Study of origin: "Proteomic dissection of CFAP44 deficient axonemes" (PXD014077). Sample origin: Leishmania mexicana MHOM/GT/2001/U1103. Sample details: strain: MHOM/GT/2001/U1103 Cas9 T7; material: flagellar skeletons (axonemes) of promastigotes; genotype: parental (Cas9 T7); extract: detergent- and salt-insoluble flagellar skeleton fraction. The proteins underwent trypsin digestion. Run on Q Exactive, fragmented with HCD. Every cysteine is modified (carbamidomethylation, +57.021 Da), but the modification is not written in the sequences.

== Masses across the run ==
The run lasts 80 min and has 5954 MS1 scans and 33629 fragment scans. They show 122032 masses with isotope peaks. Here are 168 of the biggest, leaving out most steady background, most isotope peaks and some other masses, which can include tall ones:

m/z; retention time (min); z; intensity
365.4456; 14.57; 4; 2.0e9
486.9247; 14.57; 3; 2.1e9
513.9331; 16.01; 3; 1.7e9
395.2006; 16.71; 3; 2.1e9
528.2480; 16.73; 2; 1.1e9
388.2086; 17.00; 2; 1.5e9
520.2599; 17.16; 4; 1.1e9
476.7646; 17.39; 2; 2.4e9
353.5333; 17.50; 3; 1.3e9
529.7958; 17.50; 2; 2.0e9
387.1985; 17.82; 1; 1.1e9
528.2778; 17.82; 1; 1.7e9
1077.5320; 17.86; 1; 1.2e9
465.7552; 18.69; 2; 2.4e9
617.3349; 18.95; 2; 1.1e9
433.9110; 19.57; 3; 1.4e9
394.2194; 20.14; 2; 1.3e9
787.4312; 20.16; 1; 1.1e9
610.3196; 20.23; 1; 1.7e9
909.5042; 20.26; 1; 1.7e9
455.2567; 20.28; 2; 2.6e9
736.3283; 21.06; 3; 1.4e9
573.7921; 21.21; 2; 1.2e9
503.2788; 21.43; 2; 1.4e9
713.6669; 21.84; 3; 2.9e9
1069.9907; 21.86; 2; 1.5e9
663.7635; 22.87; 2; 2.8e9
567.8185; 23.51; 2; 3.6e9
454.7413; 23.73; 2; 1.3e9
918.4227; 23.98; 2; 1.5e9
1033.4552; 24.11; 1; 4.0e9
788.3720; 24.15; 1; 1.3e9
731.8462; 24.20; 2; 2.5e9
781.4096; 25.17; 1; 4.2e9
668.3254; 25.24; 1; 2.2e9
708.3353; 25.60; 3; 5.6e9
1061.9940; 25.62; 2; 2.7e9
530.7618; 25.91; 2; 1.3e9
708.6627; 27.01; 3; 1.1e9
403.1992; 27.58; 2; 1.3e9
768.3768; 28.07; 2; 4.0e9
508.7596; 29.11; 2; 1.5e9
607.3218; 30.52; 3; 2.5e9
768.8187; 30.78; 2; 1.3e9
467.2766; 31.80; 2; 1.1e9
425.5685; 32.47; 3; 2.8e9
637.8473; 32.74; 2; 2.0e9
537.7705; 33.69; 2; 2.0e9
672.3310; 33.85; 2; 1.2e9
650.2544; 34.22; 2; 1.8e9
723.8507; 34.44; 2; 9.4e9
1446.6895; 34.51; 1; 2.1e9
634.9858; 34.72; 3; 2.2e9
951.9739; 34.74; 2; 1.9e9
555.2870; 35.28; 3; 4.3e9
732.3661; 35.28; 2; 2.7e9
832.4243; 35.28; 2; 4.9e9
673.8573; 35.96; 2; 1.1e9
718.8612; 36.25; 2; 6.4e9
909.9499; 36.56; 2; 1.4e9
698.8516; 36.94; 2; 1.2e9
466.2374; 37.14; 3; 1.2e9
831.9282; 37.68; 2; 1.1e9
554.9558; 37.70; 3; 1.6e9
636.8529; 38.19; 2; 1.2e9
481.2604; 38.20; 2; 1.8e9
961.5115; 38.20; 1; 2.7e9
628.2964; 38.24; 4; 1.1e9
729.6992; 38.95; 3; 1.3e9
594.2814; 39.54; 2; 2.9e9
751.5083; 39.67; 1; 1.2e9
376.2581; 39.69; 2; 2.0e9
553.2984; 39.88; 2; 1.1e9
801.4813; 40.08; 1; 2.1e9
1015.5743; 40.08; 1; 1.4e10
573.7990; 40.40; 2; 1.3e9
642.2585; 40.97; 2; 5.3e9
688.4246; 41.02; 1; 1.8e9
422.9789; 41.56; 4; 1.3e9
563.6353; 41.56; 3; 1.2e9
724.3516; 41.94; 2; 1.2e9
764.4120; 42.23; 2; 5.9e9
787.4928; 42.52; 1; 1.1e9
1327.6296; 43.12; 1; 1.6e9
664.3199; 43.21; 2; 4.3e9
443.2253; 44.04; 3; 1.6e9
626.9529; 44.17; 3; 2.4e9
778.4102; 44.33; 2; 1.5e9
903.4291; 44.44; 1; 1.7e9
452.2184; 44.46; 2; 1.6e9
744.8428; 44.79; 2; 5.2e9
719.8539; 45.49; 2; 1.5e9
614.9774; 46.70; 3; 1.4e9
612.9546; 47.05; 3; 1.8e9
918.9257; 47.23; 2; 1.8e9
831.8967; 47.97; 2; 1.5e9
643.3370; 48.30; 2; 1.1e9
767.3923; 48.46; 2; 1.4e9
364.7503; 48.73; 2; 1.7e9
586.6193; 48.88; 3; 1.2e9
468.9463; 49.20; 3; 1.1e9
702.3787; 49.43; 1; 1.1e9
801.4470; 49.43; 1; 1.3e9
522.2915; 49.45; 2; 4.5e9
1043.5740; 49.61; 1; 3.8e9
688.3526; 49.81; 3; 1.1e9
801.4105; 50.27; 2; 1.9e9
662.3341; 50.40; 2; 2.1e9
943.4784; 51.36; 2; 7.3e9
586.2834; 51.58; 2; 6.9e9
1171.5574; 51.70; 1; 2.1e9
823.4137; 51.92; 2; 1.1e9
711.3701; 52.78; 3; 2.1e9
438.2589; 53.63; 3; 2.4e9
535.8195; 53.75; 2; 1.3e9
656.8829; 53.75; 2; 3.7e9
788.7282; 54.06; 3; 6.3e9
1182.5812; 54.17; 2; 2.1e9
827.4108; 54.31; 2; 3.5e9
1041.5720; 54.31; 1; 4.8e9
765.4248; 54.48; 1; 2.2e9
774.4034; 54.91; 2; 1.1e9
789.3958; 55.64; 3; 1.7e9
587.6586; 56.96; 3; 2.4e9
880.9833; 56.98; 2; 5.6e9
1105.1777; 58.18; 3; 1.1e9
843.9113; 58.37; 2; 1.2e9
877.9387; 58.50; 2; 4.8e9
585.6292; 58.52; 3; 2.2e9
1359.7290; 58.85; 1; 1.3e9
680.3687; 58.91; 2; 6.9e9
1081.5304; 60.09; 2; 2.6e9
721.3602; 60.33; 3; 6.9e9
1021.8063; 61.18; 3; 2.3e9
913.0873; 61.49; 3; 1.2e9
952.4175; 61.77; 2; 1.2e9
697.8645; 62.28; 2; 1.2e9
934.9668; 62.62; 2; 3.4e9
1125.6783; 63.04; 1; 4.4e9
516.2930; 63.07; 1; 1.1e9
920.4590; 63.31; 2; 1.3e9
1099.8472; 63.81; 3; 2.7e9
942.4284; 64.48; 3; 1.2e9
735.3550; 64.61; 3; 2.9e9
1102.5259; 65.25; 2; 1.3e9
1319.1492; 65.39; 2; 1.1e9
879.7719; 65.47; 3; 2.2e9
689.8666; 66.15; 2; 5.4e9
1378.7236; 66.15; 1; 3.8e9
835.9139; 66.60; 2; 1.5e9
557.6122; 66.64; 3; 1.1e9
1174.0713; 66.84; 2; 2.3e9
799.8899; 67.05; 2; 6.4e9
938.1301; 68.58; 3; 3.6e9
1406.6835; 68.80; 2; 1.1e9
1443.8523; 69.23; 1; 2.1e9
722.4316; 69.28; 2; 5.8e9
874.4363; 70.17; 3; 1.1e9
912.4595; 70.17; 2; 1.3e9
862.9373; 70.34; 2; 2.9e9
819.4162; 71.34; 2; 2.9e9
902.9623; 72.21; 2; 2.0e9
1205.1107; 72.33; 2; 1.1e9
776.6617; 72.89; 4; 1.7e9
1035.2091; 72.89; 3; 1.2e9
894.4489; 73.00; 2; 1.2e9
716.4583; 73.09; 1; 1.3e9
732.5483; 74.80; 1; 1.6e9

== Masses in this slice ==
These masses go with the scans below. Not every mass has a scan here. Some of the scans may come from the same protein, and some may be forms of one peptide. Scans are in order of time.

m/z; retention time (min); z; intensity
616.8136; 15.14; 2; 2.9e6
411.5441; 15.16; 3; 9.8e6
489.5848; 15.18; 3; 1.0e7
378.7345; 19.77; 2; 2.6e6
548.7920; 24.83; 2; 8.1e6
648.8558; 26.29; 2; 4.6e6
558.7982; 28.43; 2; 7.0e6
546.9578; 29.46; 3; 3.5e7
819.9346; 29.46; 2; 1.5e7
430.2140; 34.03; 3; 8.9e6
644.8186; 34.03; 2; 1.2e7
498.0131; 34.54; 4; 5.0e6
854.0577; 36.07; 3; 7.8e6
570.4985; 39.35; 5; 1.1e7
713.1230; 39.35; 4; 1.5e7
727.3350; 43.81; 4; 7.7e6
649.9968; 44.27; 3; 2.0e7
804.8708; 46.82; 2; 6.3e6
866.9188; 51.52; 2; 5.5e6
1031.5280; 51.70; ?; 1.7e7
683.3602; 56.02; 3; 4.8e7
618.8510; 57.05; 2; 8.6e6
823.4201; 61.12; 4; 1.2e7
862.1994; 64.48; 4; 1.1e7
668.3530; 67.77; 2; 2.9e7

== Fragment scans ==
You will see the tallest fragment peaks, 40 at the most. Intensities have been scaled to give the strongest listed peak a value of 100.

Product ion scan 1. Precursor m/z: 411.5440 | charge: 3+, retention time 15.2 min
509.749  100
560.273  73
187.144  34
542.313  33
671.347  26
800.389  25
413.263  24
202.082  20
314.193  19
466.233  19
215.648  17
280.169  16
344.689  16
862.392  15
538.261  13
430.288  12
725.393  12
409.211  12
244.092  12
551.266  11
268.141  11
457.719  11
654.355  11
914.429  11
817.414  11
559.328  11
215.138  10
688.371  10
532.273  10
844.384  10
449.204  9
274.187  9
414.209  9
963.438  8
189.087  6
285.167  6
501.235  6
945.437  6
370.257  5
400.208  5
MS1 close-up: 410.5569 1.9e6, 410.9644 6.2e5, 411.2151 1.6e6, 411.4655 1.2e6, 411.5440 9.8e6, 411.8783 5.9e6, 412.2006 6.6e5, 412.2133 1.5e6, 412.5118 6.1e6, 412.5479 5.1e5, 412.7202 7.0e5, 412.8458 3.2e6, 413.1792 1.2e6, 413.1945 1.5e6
Candidates: {"LTSNEEEVRR": "good, 90%"}
Assigned peaks: [(187.14, "a2+"), (189.09, "int. TS"), (202.08, "int. SN"), (215.14, "b2+"), (215.65, "y3++"), (244.09, "int. NE"), (280.17, "y4++"), (314.19, "y2-NH3+"), (344.69, "y5++"), (400.21, "y6-H2O++"), (409.21, "y6++"), (413.26, "y3-NH3+"), (430.29, "y3+"), (457.72, "y7-NH3++"), (466.23, "y7++"), (501.24, "y8-NH3++"), (509.75, "y8++"), (551.27, "y9-H2O++"), (559.33, "y4+"), (560.27, "y9++"), (671.35, "y5-NH3+"), (688.37, "y5+"), (800.39, "y6-NH3+"), (817.41, "y6+"), (914.43, "y7-NH3+")]

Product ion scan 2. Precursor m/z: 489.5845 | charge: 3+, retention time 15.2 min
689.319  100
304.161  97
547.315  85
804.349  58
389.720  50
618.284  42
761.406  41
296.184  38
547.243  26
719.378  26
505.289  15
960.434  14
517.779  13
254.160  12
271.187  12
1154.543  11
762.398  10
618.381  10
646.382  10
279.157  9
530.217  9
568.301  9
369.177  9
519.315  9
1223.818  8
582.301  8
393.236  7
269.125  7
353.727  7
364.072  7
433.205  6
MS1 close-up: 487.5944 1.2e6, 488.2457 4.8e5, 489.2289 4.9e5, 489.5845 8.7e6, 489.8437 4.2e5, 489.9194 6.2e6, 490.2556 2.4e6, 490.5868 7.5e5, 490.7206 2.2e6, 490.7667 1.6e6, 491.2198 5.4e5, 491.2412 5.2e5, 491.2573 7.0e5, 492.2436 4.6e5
Candidates: {"RRPPGVDAANEER": "good, 90%"}
Assigned peaks: [(254.16, "b4++"), (296.18, "b2-NH3+"), (304.16, "y2+"), (369.18, "int. PGVD"), (389.72, "b7++"), (393.24, "b3-NH3+"), (433.21, "y3+"), (517.78, "b10++"), (530.22, "y4-NH3+"), (547.24, "y4+"), (547.32, "b5-NH3+"), (582.30, "b11++"), (618.28, "y5+"), (646.38, "b6-NH3+"), (689.32, "y6+"), (761.41, "b7-NH3+"), (804.35, "y7+"), (960.43, "y9+"), (1154.54, "y11+")]

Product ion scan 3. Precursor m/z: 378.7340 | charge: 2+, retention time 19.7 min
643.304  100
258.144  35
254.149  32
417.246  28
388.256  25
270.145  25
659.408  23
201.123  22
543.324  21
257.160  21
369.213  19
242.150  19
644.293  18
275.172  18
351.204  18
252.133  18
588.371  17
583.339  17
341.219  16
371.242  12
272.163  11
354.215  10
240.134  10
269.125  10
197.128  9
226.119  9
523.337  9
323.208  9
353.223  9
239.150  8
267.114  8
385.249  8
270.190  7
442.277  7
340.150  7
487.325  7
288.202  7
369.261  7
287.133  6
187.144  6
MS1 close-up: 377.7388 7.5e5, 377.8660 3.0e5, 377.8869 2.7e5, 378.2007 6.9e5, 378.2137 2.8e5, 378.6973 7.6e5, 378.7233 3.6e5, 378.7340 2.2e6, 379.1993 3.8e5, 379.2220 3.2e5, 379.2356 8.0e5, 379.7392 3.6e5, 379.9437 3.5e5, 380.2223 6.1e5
Candidates: {"PATVLQK": "good, 90%"}
Assigned peaks: [(242.15, "a3+"), (252.13, "b3-H2O+"), (257.16, "y2-H2O+"), (258.14, "y2-NH3+"), (270.15, "b3+"), (275.17, "y2+"), (341.22, "a4+"), (351.20, "b4-H2O+"), (369.21, "b4+"), (388.26, "y3+"), (487.33, "y4+"), (588.37, "y5+"), (659.41, "y6+")]

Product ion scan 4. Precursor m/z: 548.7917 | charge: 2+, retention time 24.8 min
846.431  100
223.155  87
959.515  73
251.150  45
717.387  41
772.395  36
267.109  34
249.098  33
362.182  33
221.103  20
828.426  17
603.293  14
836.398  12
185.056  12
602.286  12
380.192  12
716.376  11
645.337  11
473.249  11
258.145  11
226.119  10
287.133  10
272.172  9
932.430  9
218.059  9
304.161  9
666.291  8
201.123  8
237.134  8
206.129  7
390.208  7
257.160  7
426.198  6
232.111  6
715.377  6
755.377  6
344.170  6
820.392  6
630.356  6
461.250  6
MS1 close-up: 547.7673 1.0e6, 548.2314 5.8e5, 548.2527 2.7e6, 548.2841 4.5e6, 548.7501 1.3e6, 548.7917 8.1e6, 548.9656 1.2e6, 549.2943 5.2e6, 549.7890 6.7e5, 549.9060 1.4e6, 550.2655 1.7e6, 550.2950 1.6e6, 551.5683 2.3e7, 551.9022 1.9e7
Candidates: {"HLESLNVER": "firm, 99%"}
Assigned peaks: [(201.12, "int. SL"), (223.16, "a2+"), (251.15, "b2+"), (287.13, "y2-NH3+"), (304.16, "y2+"), (362.18, "b3-H2O+"), (380.19, "b3+"), (630.36, "y5+"), (717.39, "y6+"), (828.43, "y7-H2O+"), (846.43, "y7+"), (959.52, "y8+")]

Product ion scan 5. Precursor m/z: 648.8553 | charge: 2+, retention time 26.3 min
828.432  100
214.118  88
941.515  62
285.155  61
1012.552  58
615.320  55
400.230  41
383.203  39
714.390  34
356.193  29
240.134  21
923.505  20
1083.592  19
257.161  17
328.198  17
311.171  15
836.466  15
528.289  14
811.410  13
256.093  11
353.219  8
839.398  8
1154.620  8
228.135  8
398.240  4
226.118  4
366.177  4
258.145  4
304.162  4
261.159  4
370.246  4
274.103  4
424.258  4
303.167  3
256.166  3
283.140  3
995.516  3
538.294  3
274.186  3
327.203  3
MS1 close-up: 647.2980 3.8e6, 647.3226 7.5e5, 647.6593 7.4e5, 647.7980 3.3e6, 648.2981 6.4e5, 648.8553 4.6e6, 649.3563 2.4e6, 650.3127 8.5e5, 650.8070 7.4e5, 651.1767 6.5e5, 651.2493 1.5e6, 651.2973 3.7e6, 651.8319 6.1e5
Candidates: {"AAAAAINVSQPQR": "firm, 99%"}
Assigned peaks: [(214.12, "b3+"), (226.12, "int. QP"), (228.14, "int. IN"), (256.17, "int. AAI"), (257.16, "a4+"), (285.16, "b4+"), (327.20, "int. INV"), (328.20, "a5+"), (356.19, "b5+"), (383.20, "y3-NH3+"), (398.24, "int. AINV"), (400.23, "y3+"), (528.29, "y4+"), (615.32, "y5+"), (714.39, "y6+"), (811.41, "y7-NH3+"), (828.43, "y7+"), (923.51, "y8-H2O+"), (941.52, "y8+"), (1012.55, "y9+"), (1083.59, "y10+"), (1154.62, "y11+")]

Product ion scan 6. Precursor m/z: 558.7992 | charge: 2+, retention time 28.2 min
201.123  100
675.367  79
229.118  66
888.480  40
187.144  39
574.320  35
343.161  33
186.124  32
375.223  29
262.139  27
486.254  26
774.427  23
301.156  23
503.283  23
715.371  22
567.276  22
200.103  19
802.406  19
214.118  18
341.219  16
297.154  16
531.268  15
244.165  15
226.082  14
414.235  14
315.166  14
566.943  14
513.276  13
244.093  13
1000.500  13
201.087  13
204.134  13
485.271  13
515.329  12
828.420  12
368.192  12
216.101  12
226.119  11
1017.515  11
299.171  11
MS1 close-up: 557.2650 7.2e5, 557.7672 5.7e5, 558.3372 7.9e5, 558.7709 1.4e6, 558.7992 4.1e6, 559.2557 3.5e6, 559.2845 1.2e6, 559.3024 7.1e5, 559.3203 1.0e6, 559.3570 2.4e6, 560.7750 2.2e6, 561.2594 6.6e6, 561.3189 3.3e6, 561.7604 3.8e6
Candidates: {"VENVTAQLDK": "firm, 99%"}
Assigned peaks: [(186.12, "int. NV-CO"), (200.10, "int. AQ"), (201.12, "a2+"), (214.12, "int. NV"), (226.08, "int. EN-H2O"), (229.12, "b2+"), (244.09, "int. EN"), (262.14, "y2+"), (315.17, "a3+"), (343.16, "b3+"), (375.22, "y3+"), (414.24, "int. TAQL"), (485.27, "y4-H2O+"), (486.25, "y4-NH3+"), (503.28, "y4+"), (574.32, "y5+"), (675.37, "y6+"), (774.43, "y7+"), (888.48, "y8+"), (1000.50, "y9-NH3+"), (1017.52, "y9+")]

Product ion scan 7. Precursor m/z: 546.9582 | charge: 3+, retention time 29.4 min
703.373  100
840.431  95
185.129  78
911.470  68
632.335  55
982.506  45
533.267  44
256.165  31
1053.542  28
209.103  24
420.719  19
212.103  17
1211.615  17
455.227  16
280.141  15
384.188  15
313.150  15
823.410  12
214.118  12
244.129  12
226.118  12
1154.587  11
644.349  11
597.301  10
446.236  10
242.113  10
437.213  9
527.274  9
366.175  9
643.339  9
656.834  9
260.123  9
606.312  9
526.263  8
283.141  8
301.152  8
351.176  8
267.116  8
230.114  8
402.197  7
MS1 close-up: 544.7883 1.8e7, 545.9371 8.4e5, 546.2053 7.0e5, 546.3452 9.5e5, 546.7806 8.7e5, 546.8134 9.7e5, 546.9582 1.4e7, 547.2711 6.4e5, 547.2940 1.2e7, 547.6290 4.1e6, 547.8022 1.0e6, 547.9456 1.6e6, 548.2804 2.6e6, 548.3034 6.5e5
Candidates: {"LAAATGTAAAHAVSAAER": "firm, 99%"}
Assigned peaks: [(185.13, "b2+"), (209.10, "int. AH"), (212.10, "int. ATG-H2O"), (214.12, "int. AAA"), (226.12, "int. AAT-H2O"), (230.11, "int. ATG"), (242.11, "int. TGT-H2O"), (244.13, "int. AAT"), (256.17, "b3+"), (260.12, "int. TGT"), (280.14, "int. AAH"), (301.15, "int. AATG"), (351.18, "int. AAAH"), (420.72, "y8++"), (446.24, "y4+"), (527.27, "y11++"), (533.27, "y5+"), (597.30, "y13-H2O++"), (606.31, "y13++"), (632.34, "y6+"), (656.83, "y14++"), (703.37, "y7+"), (823.41, "y8-NH3+"), (840.43, "y8+"), (911.47, "y9+"), (982.51, "y10+"), (1053.54, "y11+"), (1154.59, "y12+"), (1211.62, "y13+")]

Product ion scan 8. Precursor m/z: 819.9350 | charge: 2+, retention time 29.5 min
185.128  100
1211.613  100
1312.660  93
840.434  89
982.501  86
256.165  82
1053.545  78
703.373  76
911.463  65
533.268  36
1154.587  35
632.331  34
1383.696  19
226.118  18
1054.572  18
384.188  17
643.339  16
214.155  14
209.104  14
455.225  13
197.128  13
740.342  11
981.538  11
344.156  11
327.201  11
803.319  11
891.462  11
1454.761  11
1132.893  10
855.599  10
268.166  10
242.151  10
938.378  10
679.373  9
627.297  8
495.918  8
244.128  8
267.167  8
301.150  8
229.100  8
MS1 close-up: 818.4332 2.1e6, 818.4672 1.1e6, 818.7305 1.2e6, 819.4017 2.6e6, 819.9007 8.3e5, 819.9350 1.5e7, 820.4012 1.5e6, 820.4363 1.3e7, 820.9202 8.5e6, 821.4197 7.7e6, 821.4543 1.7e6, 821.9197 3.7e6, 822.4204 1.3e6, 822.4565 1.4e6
Same neutral mass as scan 7, in a different charge state and at about the same time. Shared peaks include that scan's y6+, y7+, y8+, y9+, y10+, y11+, y12+ and y13+.
Candidates: {"LAAATGTAAAHAVSAAER": "firm, 99%"}
Assigned peaks: [(185.13, "b2+"), (209.10, "int. AH"), (226.12, "int. AAT-H2O"), (244.13, "int. AAT"), (256.17, "b3+"), (301.15, "int. AATG"), (327.20, "b4+"), (533.27, "y5+"), (632.33, "y6+"), (703.37, "y7+"), (840.43, "y8+"), (911.46, "y9+"), (982.50, "y10+"), (1053.55, "y11+"), (1154.59, "y12+"), (1211.61, "y13+"), (1312.66, "y14+"), (1383.70, "y15+")]

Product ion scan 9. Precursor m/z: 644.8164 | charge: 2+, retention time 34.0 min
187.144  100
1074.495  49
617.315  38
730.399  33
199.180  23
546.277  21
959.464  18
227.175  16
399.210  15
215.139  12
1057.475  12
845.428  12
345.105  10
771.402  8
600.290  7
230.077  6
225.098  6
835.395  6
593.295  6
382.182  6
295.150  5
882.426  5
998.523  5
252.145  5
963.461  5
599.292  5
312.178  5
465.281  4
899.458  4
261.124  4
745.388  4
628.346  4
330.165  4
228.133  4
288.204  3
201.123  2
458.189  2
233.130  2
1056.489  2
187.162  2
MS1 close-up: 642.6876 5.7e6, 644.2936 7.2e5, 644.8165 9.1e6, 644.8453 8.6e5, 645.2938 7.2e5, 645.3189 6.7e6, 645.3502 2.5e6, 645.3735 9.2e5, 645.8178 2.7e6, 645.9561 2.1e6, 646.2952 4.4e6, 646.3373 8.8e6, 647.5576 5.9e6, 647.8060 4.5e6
Candidates: {"TIDNDLAFSHR": "firm, 99%"}
Assigned peaks: [(187.14, "a2+"), (215.14, "b2+"), (225.10, "int. SH"), (230.08, "int. DN"), (295.15, "y2-NH3+"), (312.18, "y2+"), (330.17, "b3+"), (345.11, "int. DND"), (382.18, "y3-NH3+"), (399.21, "y3+"), (458.19, "int. IDND"), (546.28, "y4+"), (600.29, "y5-NH3+"), (617.32, "y5+"), (730.40, "y6+"), (845.43, "y7+"), (959.46, "y8+"), (1056.49, "y9-H2O+"), (1057.48, "y9-NH3+"), (1074.50, "y9+")]

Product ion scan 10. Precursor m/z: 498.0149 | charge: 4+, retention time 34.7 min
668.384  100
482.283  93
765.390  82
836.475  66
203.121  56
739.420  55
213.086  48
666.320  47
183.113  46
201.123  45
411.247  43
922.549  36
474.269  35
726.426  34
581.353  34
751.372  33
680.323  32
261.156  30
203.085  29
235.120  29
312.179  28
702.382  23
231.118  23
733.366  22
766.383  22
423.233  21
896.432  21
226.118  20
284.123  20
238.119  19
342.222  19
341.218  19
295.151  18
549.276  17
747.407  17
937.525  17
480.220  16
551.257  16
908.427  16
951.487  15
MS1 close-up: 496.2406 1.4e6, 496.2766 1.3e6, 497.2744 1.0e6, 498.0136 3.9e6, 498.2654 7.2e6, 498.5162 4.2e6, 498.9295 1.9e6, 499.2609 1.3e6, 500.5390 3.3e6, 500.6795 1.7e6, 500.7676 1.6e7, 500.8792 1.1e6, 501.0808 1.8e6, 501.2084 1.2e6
Candidates: {"MASLSSPHAAVTPASVAVHR": "good, 90%"}
Assigned peaks: [(203.09, "b2+"), (295.15, "y2-NH3+"), (312.18, "y2+"), (411.25, "y3+"), (482.28, "y4+"), (581.35, "y5+"), (668.38, "y6+"), (739.42, "y7+"), (836.48, "y8+"), (937.53, "y9+")]

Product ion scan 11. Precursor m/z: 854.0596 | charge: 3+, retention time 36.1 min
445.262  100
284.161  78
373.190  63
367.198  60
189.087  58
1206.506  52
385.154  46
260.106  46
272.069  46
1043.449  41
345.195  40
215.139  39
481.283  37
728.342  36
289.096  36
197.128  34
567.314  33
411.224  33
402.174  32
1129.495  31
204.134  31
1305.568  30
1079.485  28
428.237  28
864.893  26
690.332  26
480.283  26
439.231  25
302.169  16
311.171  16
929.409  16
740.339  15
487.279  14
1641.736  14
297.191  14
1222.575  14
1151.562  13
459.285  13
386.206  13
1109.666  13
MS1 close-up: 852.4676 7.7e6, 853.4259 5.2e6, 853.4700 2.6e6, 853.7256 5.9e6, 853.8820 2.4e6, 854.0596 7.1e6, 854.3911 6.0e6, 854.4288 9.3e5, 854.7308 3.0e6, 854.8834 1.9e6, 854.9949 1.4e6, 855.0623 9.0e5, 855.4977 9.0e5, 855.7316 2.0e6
Candidates: {"TSITANDQASDSEASSSSLFDNRR isolated at M+1": "good, 90%"}
Assigned peaks: [(189.09, "b2+"), (284.16, "b3-H2O+"), (302.17, "b3+"), (428.24, "y3-NH3+"), (445.26, "y3+"), (690.33, "y5-NH3+"), (728.34, "y13++"), (864.89, "y16++"), (1043.45, "y19++"), (1129.50, "y21++"), (1222.58, "y11-NH3+")]

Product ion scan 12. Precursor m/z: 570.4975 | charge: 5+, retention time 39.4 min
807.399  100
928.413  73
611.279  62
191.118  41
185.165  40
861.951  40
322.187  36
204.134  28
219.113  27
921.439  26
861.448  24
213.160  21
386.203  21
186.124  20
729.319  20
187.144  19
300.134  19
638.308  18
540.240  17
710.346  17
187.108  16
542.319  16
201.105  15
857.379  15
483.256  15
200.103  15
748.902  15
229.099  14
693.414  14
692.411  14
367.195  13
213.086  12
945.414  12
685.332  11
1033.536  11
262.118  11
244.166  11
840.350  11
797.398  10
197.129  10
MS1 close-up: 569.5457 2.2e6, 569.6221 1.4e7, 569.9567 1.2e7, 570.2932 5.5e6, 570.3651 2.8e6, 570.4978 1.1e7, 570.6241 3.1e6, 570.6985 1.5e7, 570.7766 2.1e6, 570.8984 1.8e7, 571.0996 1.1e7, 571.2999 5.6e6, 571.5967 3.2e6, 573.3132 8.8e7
Candidates: {"VSAQPMAVETLPSHDREGEREVIIGK": "tentative, 60%"}
Assigned peaks: [(186.12, "y2-H2O+"), (187.11, "b2+"), (204.13, "y2+"), (386.20, "b4+"), (483.26, "b5+"), (685.33, "b7+"), (861.45, "y15++"), (861.95, "y15++ isotope")]
Probably co-isolated: AFNPVASYDR, 2+, precursor 570.28. Ions: b2+ 219.11, y4+ 540.24, y5+ 611.28, y6+ 710.35, y7+ 807.40, y8+ 921.44

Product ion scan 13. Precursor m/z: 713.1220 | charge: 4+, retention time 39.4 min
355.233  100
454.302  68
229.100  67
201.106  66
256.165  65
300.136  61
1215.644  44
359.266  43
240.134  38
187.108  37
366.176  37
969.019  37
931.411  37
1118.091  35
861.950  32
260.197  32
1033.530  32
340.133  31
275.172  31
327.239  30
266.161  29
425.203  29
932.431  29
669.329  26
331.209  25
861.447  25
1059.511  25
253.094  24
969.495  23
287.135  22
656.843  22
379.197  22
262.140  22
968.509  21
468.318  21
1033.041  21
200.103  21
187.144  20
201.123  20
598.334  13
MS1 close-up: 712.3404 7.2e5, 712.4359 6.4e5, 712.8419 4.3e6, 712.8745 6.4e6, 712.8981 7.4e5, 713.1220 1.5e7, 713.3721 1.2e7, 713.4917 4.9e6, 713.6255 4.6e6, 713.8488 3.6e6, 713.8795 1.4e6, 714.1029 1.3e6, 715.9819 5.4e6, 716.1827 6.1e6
Candidates: {"VSAQPMAVETLPSHDREGEREVIIGK isolated at M+1": "tentative, 60%"}
Assigned peaks: [(187.11, "b2+"), (240.13, "b3-H2O+"), (861.45, "y15++"), (861.95, "y15++ isotope"), (968.51, "y17++"), (969.02, "y17++ isotope"), (1033.04, "y18++"), (1118.09, "y20++")]

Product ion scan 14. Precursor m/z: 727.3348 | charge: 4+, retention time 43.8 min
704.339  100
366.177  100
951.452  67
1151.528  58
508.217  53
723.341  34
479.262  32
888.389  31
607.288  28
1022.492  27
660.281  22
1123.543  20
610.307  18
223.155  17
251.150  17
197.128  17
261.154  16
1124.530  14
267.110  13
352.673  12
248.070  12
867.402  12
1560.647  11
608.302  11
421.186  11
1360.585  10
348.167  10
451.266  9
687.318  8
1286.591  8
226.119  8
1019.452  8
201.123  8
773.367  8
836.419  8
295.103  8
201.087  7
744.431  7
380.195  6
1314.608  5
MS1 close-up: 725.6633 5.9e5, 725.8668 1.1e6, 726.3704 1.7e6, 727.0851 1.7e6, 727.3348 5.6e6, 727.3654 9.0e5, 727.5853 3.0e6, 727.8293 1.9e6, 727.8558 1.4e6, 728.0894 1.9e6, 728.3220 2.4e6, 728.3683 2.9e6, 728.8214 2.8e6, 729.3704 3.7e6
Candidates: {"VEHIMYDPRPQEDLDAEYPVSCNK isolated at M+1": "good, 90%"}
Assigned peaks: [(197.13, "int. PV"), (201.09, "int. AE"), (201.12, "a2+"), (223.16, "int. HI-CO"), (226.12, "int. PQ"), (248.07, "int. SC"), (251.15, "int. HI"), (261.15, "y2+"), (267.11, "int. EH"), (348.17, "b3-H2O+"), (352.67, "y6++"), (366.18, "b3+"), (380.20, "int. EHI"), (421.19, "y3+"), (451.27, "a4+"), (479.26, "b4+"), (508.22, "y4+"), (607.29, "y5+"), (610.31, "b5+"), (687.32, "y6-NH3+"), (704.34, "y6+"), (723.34, "int. PRPQED"), (773.37, "b6+"), (867.40, "y7+"), (888.39, "b7+"), (1123.54, "b9-H2O+"), (1124.53, "b9-NH3+")]

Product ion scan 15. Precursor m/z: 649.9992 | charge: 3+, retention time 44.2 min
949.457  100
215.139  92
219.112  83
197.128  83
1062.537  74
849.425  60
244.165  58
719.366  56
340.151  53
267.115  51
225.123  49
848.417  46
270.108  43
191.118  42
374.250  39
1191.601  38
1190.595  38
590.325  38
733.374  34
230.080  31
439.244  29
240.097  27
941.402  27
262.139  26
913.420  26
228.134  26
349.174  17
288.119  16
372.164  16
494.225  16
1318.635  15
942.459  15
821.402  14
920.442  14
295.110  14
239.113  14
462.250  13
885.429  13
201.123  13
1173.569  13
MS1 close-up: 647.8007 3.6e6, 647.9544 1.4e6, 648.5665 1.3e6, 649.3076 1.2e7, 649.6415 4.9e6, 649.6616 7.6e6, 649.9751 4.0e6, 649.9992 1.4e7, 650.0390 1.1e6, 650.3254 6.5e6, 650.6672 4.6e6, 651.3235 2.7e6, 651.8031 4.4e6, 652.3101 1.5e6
Candidates: {"ELDATVQQLTEESEARK isolated at M+1": "firm, 99%"}
Assigned peaks: [(201.12, "int. TV"), (215.14, "a2+"), (225.12, "b2-H2O+"), (228.13, "int. VQ"), (270.11, "int. DAT-H2O"), (288.12, "int. DAT"), (340.15, "b3-H2O+"), (374.25, "y3+"), (590.33, "y5+"), (719.37, "y6+"), (848.42, "y7+"), (849.43, "y7+ isotope"), (885.43, "b8+"), (949.46, "y8+"), (1062.54, "y9+"), (1173.57, "y10-NH3+"), (1190.60, "y10+"), (1191.60, "y10+ isotope")]

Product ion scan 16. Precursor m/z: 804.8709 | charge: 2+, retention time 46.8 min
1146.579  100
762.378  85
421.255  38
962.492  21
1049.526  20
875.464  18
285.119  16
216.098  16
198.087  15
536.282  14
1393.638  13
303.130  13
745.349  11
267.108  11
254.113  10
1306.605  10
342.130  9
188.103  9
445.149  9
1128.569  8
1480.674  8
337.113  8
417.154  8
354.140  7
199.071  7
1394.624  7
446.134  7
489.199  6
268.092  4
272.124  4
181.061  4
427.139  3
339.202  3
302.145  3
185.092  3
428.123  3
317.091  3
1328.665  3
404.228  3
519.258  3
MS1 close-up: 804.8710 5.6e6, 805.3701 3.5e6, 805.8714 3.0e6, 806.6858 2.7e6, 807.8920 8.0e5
Candidates: {"QSSCPSSLPEDFVR": "firm, 99%"}
Assigned peaks: [(185.09, "int. PS"), (188.10, "a2+"), (198.09, "b2-H2O+"), (199.07, "b2-NH3+"), (216.10, "b2+"), (254.11, "int. PSS-H2O"), (272.12, "int. PSS"), (285.12, "b3-H2O+"), (303.13, "b3+"), (342.13, "int. PED"), (404.23, "y3-NH3+"), (421.26, "y3+"), (445.15, "b4-H2O+"), (446.13, "b4-NH3+"), (489.20, "int. PEDF"), (519.26, "y4-NH3+"), (536.28, "y4+"), (745.35, "y6-NH3+"), (762.38, "y6+"), (875.46, "y7+"), (962.49, "y8+"), (1049.53, "y9+"), (1128.57, "y10-H2O+"), (1146.58, "y10+"), (1306.61, "y11+"), (1393.64, "y12+"), (1480.67, "y13+")]

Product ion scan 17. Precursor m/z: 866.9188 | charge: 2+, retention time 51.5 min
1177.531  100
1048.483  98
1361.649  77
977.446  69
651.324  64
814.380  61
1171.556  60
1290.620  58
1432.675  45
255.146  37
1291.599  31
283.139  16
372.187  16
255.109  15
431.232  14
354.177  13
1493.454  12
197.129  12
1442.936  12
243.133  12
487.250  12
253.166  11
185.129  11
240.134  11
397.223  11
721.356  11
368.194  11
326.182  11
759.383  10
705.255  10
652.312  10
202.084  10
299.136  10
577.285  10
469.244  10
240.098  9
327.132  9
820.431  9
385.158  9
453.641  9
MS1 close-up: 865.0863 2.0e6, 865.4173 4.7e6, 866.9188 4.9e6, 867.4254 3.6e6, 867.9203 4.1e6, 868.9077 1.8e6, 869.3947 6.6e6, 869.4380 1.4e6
Candidates: {"GGSVAALEAYYGYQQR": "firm, 99%"}
Assigned peaks: [(185.13, "int. AL"), (202.08, "b3+"), (243.13, "int. LE"), (283.14, "b4-H2O+"), (299.14, "int. YY-CO"), (327.13, "int. YY"), (354.18, "b5-H2O+"), (372.19, "b5+"), (431.23, "y3+"), (651.32, "y5+"), (814.38, "y6+"), (977.45, "y7+"), (1048.48, "y8+"), (1177.53, "y9+"), (1290.62, "y10+"), (1361.65, "y11+"), (1432.68, "y12+")]

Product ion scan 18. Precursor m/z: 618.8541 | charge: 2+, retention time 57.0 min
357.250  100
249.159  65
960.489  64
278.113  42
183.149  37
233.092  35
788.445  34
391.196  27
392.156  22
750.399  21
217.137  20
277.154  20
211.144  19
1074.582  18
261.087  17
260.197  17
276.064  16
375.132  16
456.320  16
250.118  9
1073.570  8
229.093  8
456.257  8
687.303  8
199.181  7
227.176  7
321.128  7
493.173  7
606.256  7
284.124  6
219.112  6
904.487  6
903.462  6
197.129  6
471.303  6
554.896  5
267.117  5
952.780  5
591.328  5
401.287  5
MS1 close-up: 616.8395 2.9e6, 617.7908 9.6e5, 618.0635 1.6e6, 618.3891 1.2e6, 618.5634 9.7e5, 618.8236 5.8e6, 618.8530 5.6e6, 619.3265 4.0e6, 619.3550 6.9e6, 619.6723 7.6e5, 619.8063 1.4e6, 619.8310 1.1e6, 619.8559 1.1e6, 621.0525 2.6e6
Candidates: {"YNNYILVPIK": "firm, 99%"}
Assigned peaks: [(183.15, "int. PI-CO"), (197.13, "int. VP"), (199.18, "int. IL-CO"), (211.14, "int. PI"), (227.18, "int. IL"), (229.09, "int. NN"), (249.16, "int. YI-CO"), (250.12, "a2+"), (260.20, "y2+"), (261.09, "b2-NH3+"), (277.15, "int. YI"), (278.11, "b2+"), (357.25, "y3+"), (375.13, "b3-NH3+"), (391.20, "int. NYI"), (392.16, "b3+"), (456.32, "y4+"), (960.49, "b8-NH3+"), (1073.57, "b9-NH3+")]

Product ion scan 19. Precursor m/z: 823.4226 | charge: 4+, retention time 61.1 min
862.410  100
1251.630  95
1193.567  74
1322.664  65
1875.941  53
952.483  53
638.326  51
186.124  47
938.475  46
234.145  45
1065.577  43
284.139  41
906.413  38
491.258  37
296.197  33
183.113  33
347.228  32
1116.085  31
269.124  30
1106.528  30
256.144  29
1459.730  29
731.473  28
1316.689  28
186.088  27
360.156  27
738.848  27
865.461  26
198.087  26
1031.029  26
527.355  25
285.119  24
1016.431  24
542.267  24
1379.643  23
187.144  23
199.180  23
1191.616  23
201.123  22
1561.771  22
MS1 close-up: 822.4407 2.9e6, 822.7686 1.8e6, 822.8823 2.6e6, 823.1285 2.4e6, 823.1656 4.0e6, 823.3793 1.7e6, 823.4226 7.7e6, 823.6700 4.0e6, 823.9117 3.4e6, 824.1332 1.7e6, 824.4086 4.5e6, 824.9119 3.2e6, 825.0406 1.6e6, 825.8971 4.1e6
Candidates: {"SGQGGATVGSASVGIGKPFATHAGELSNLFSAASR isolated at M+1": "good, 90%"}
Assigned peaks: [(186.09, "int. GGA"), (491.26, "y5+"), (638.33, "y6+"), (865.46, "y8+"), (938.48, "y18++"), (952.48, "y9+"), (1031.03, "y20++"), (1065.58, "y10+"), (1116.09, "y22++"), (1251.63, "y12+"), (1316.69, "y27++"), (1322.66, "y13+"), (1459.73, "y14+"), (1875.94, "y18+")]

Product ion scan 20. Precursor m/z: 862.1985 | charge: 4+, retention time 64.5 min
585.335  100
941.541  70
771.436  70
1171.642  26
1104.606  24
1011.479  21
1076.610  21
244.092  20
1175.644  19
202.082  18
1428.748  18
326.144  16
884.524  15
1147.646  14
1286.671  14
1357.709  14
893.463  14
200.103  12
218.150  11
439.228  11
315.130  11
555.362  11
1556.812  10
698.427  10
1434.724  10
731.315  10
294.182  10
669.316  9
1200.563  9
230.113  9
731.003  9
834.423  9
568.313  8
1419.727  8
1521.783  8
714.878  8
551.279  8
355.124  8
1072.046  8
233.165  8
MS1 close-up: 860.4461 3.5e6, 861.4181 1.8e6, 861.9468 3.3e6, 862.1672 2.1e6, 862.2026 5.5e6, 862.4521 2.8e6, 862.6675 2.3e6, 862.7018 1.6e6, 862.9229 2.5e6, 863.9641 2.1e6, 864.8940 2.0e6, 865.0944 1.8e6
Candidates: {"LRTALTDLGYAQDQLTQQAADAQQLRDELAK isolated at M+1": "fair, 75%", "LRTALTDLGYAQDQ(+0.98)LTQQAADAQQLRDELAK": "speculative, 10%", "LRTALTDLGYAQ(+0.98)DQLTQQAADAQQLRDELAK": "speculative, 5%"}
A deamidated peptide is hard to tell from a heavier isotope of the unmodified one.
Assigned peaks, assuming the first: [(200.10, "int. AQ"), (218.15, "y2+"), (230.11, "int. TQ"), (244.09, "int. QD"), (315.13, "int. AQD"), (555.36, "b5+"), (714.88, "y13++"), (771.44, "b7+"), (834.42, "y15-NH3++"), (884.52, "b8+"), (893.46, "y16++"), (941.54, "b9+"), (1076.61, "a10+"), (1104.61, "b10+"), (1147.65, "a11+"), (1171.64, "y10+"), (1175.64, "b11+"), (1286.67, "y11+"), (1357.71, "y12+"), (1428.75, "y13+"), (1556.81, "y14+")]

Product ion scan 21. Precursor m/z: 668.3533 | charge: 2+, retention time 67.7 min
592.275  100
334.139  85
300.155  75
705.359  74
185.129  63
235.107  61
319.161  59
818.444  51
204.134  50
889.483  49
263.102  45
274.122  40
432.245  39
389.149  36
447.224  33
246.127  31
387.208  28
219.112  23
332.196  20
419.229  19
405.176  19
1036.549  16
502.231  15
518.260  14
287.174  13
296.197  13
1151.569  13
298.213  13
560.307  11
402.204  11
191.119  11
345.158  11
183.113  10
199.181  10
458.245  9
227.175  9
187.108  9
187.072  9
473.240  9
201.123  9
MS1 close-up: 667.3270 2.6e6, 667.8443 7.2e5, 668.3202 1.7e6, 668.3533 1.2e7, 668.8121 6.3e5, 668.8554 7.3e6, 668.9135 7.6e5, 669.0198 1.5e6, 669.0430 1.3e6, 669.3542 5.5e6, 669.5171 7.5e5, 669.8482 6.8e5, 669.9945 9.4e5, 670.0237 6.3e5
Candidates: {"ALDAFLGARMASL": "speculative, 30%", "ALDFALGARMASL": "speculative, 10%"}
The peaks leave doubt about the order of one residue pair.
Assigned peaks, assuming the first: [(185.13, "b2+"), (201.12, "y2-H2O+"), (300.16, "b3+"), (458.25, "b9++"), (518.26, "b5+"), (705.36, "y7+"), (818.44, "y8+"), (1036.55, "y10+"), (1151.57, "y11+")]

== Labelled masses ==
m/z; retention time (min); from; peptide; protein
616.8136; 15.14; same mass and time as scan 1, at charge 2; LTSNEEEVRR; Uncharacterized protein (E9AQQ7)
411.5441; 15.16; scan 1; LTSNEEEVRR; Uncharacterized protein (E9AQQ7)
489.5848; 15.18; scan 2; RRPPGVDAANEER; Mitochondrial import inner membrane translocase subunit TIM50 (E9APW8)
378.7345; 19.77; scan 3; PATVLQK; -
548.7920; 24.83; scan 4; HLESLNVER; pfk
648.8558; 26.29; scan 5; AAAAAINVSQPQR; Mitochondrial import inner membrane translocase subunit TIM50 (E9APW8)
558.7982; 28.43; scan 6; VENVTAQLDK; Uncharacterized protein (E9AQQ7)
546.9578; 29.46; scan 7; LAAATGTAAAHAVSAAER; Uncharacterized protein (E9B4W0)
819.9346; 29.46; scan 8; LAAATGTAAAHAVSAAER; Uncharacterized protein (E9B4W0)
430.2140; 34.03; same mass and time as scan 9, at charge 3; TIDNDLAFSHR; pfk
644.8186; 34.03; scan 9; TIDNDLAFSHR; pfk
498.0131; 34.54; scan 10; MASLSSPHAAVTPASVAVHR; Uncharacterized protein (E9B4W0)
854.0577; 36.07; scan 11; TSITANDQASDSEASSSSLFDNRR isolated at M+1; Uncharacterized protein (E9B4W0)
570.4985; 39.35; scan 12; VSAQPMAVETLPSHDREGEREVIIGK (uncertain); Uncharacterized protein (E9B4W0), if the peptide is right
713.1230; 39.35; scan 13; VSAQPMAVETLPSHDREGEREVIIGK isolated at M+1 (uncertain); Uncharacterized protein (E9B4W0), if the peptide is right
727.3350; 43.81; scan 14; VEHIMYDPRPQEDLDAEYPVSCNK isolated at M+1; pfk
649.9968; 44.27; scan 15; ELDATVQQLTEESEARK isolated at M+1; Uncharacterized protein (E9AQQ7)
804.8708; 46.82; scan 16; QSSCPSSLPEDFVR; Uncharacterized protein (E9B4W0)
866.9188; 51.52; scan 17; GGSVAALEAYYGYQQR; Uncharacterized protein (E9B4W0)
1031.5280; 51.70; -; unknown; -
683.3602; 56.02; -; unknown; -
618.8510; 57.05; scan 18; YNNYILVPIK; pfk
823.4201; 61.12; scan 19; SGQGGATVGSASVGIGKPFATHAGELSNLFSAASR isolated at M+1; Uncharacterized protein (E9B4W0)
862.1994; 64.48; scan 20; LRTALTDLGYAQDQLTQQAADAQQLRDELAK isolated at M+1 (uncertain); Uncharacterized protein (E9AQQ7)
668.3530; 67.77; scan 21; ALDAFLGARMASL (only a guess); Uncharacterized protein (E9B4W0), if the peptide is right

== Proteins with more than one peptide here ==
- Scans 1, 6, 15 and 20: 4 peptides of Uncharacterized protein (LMXM_16_0980, E9AQQ7). These scans cover residues 92-101, 260-276, 332-362 and 682-691 of its 731 residues.
- Scans 2 and 5: 2 peptides of Mitochondrial import inner membrane translocase subunit TIM50 (LMXM_14_1210, E9APW8). These scans cover residues 124-149 of its 261 residues.
- Scans 4, 9, 14 and 18: 4 peptides of ATP-dependent 6-phosphofructokinase (pfk, E9ALH3). These scans cover residues 54-77, 225-235, 417-426 and 467-475 of its 486 residues.
- Scans 7, 8, 10, 11, 16, 17 and 19: 6 peptides of Uncharacterized protein (LMXM_33_1360, E9B4W0). These scans cover residues 175-198, 409-428, 508-523, 1679-1713, 2165-2182 and 2288-2301 of its 2613 residues. Scans 12, 13 and 21 may belong here too.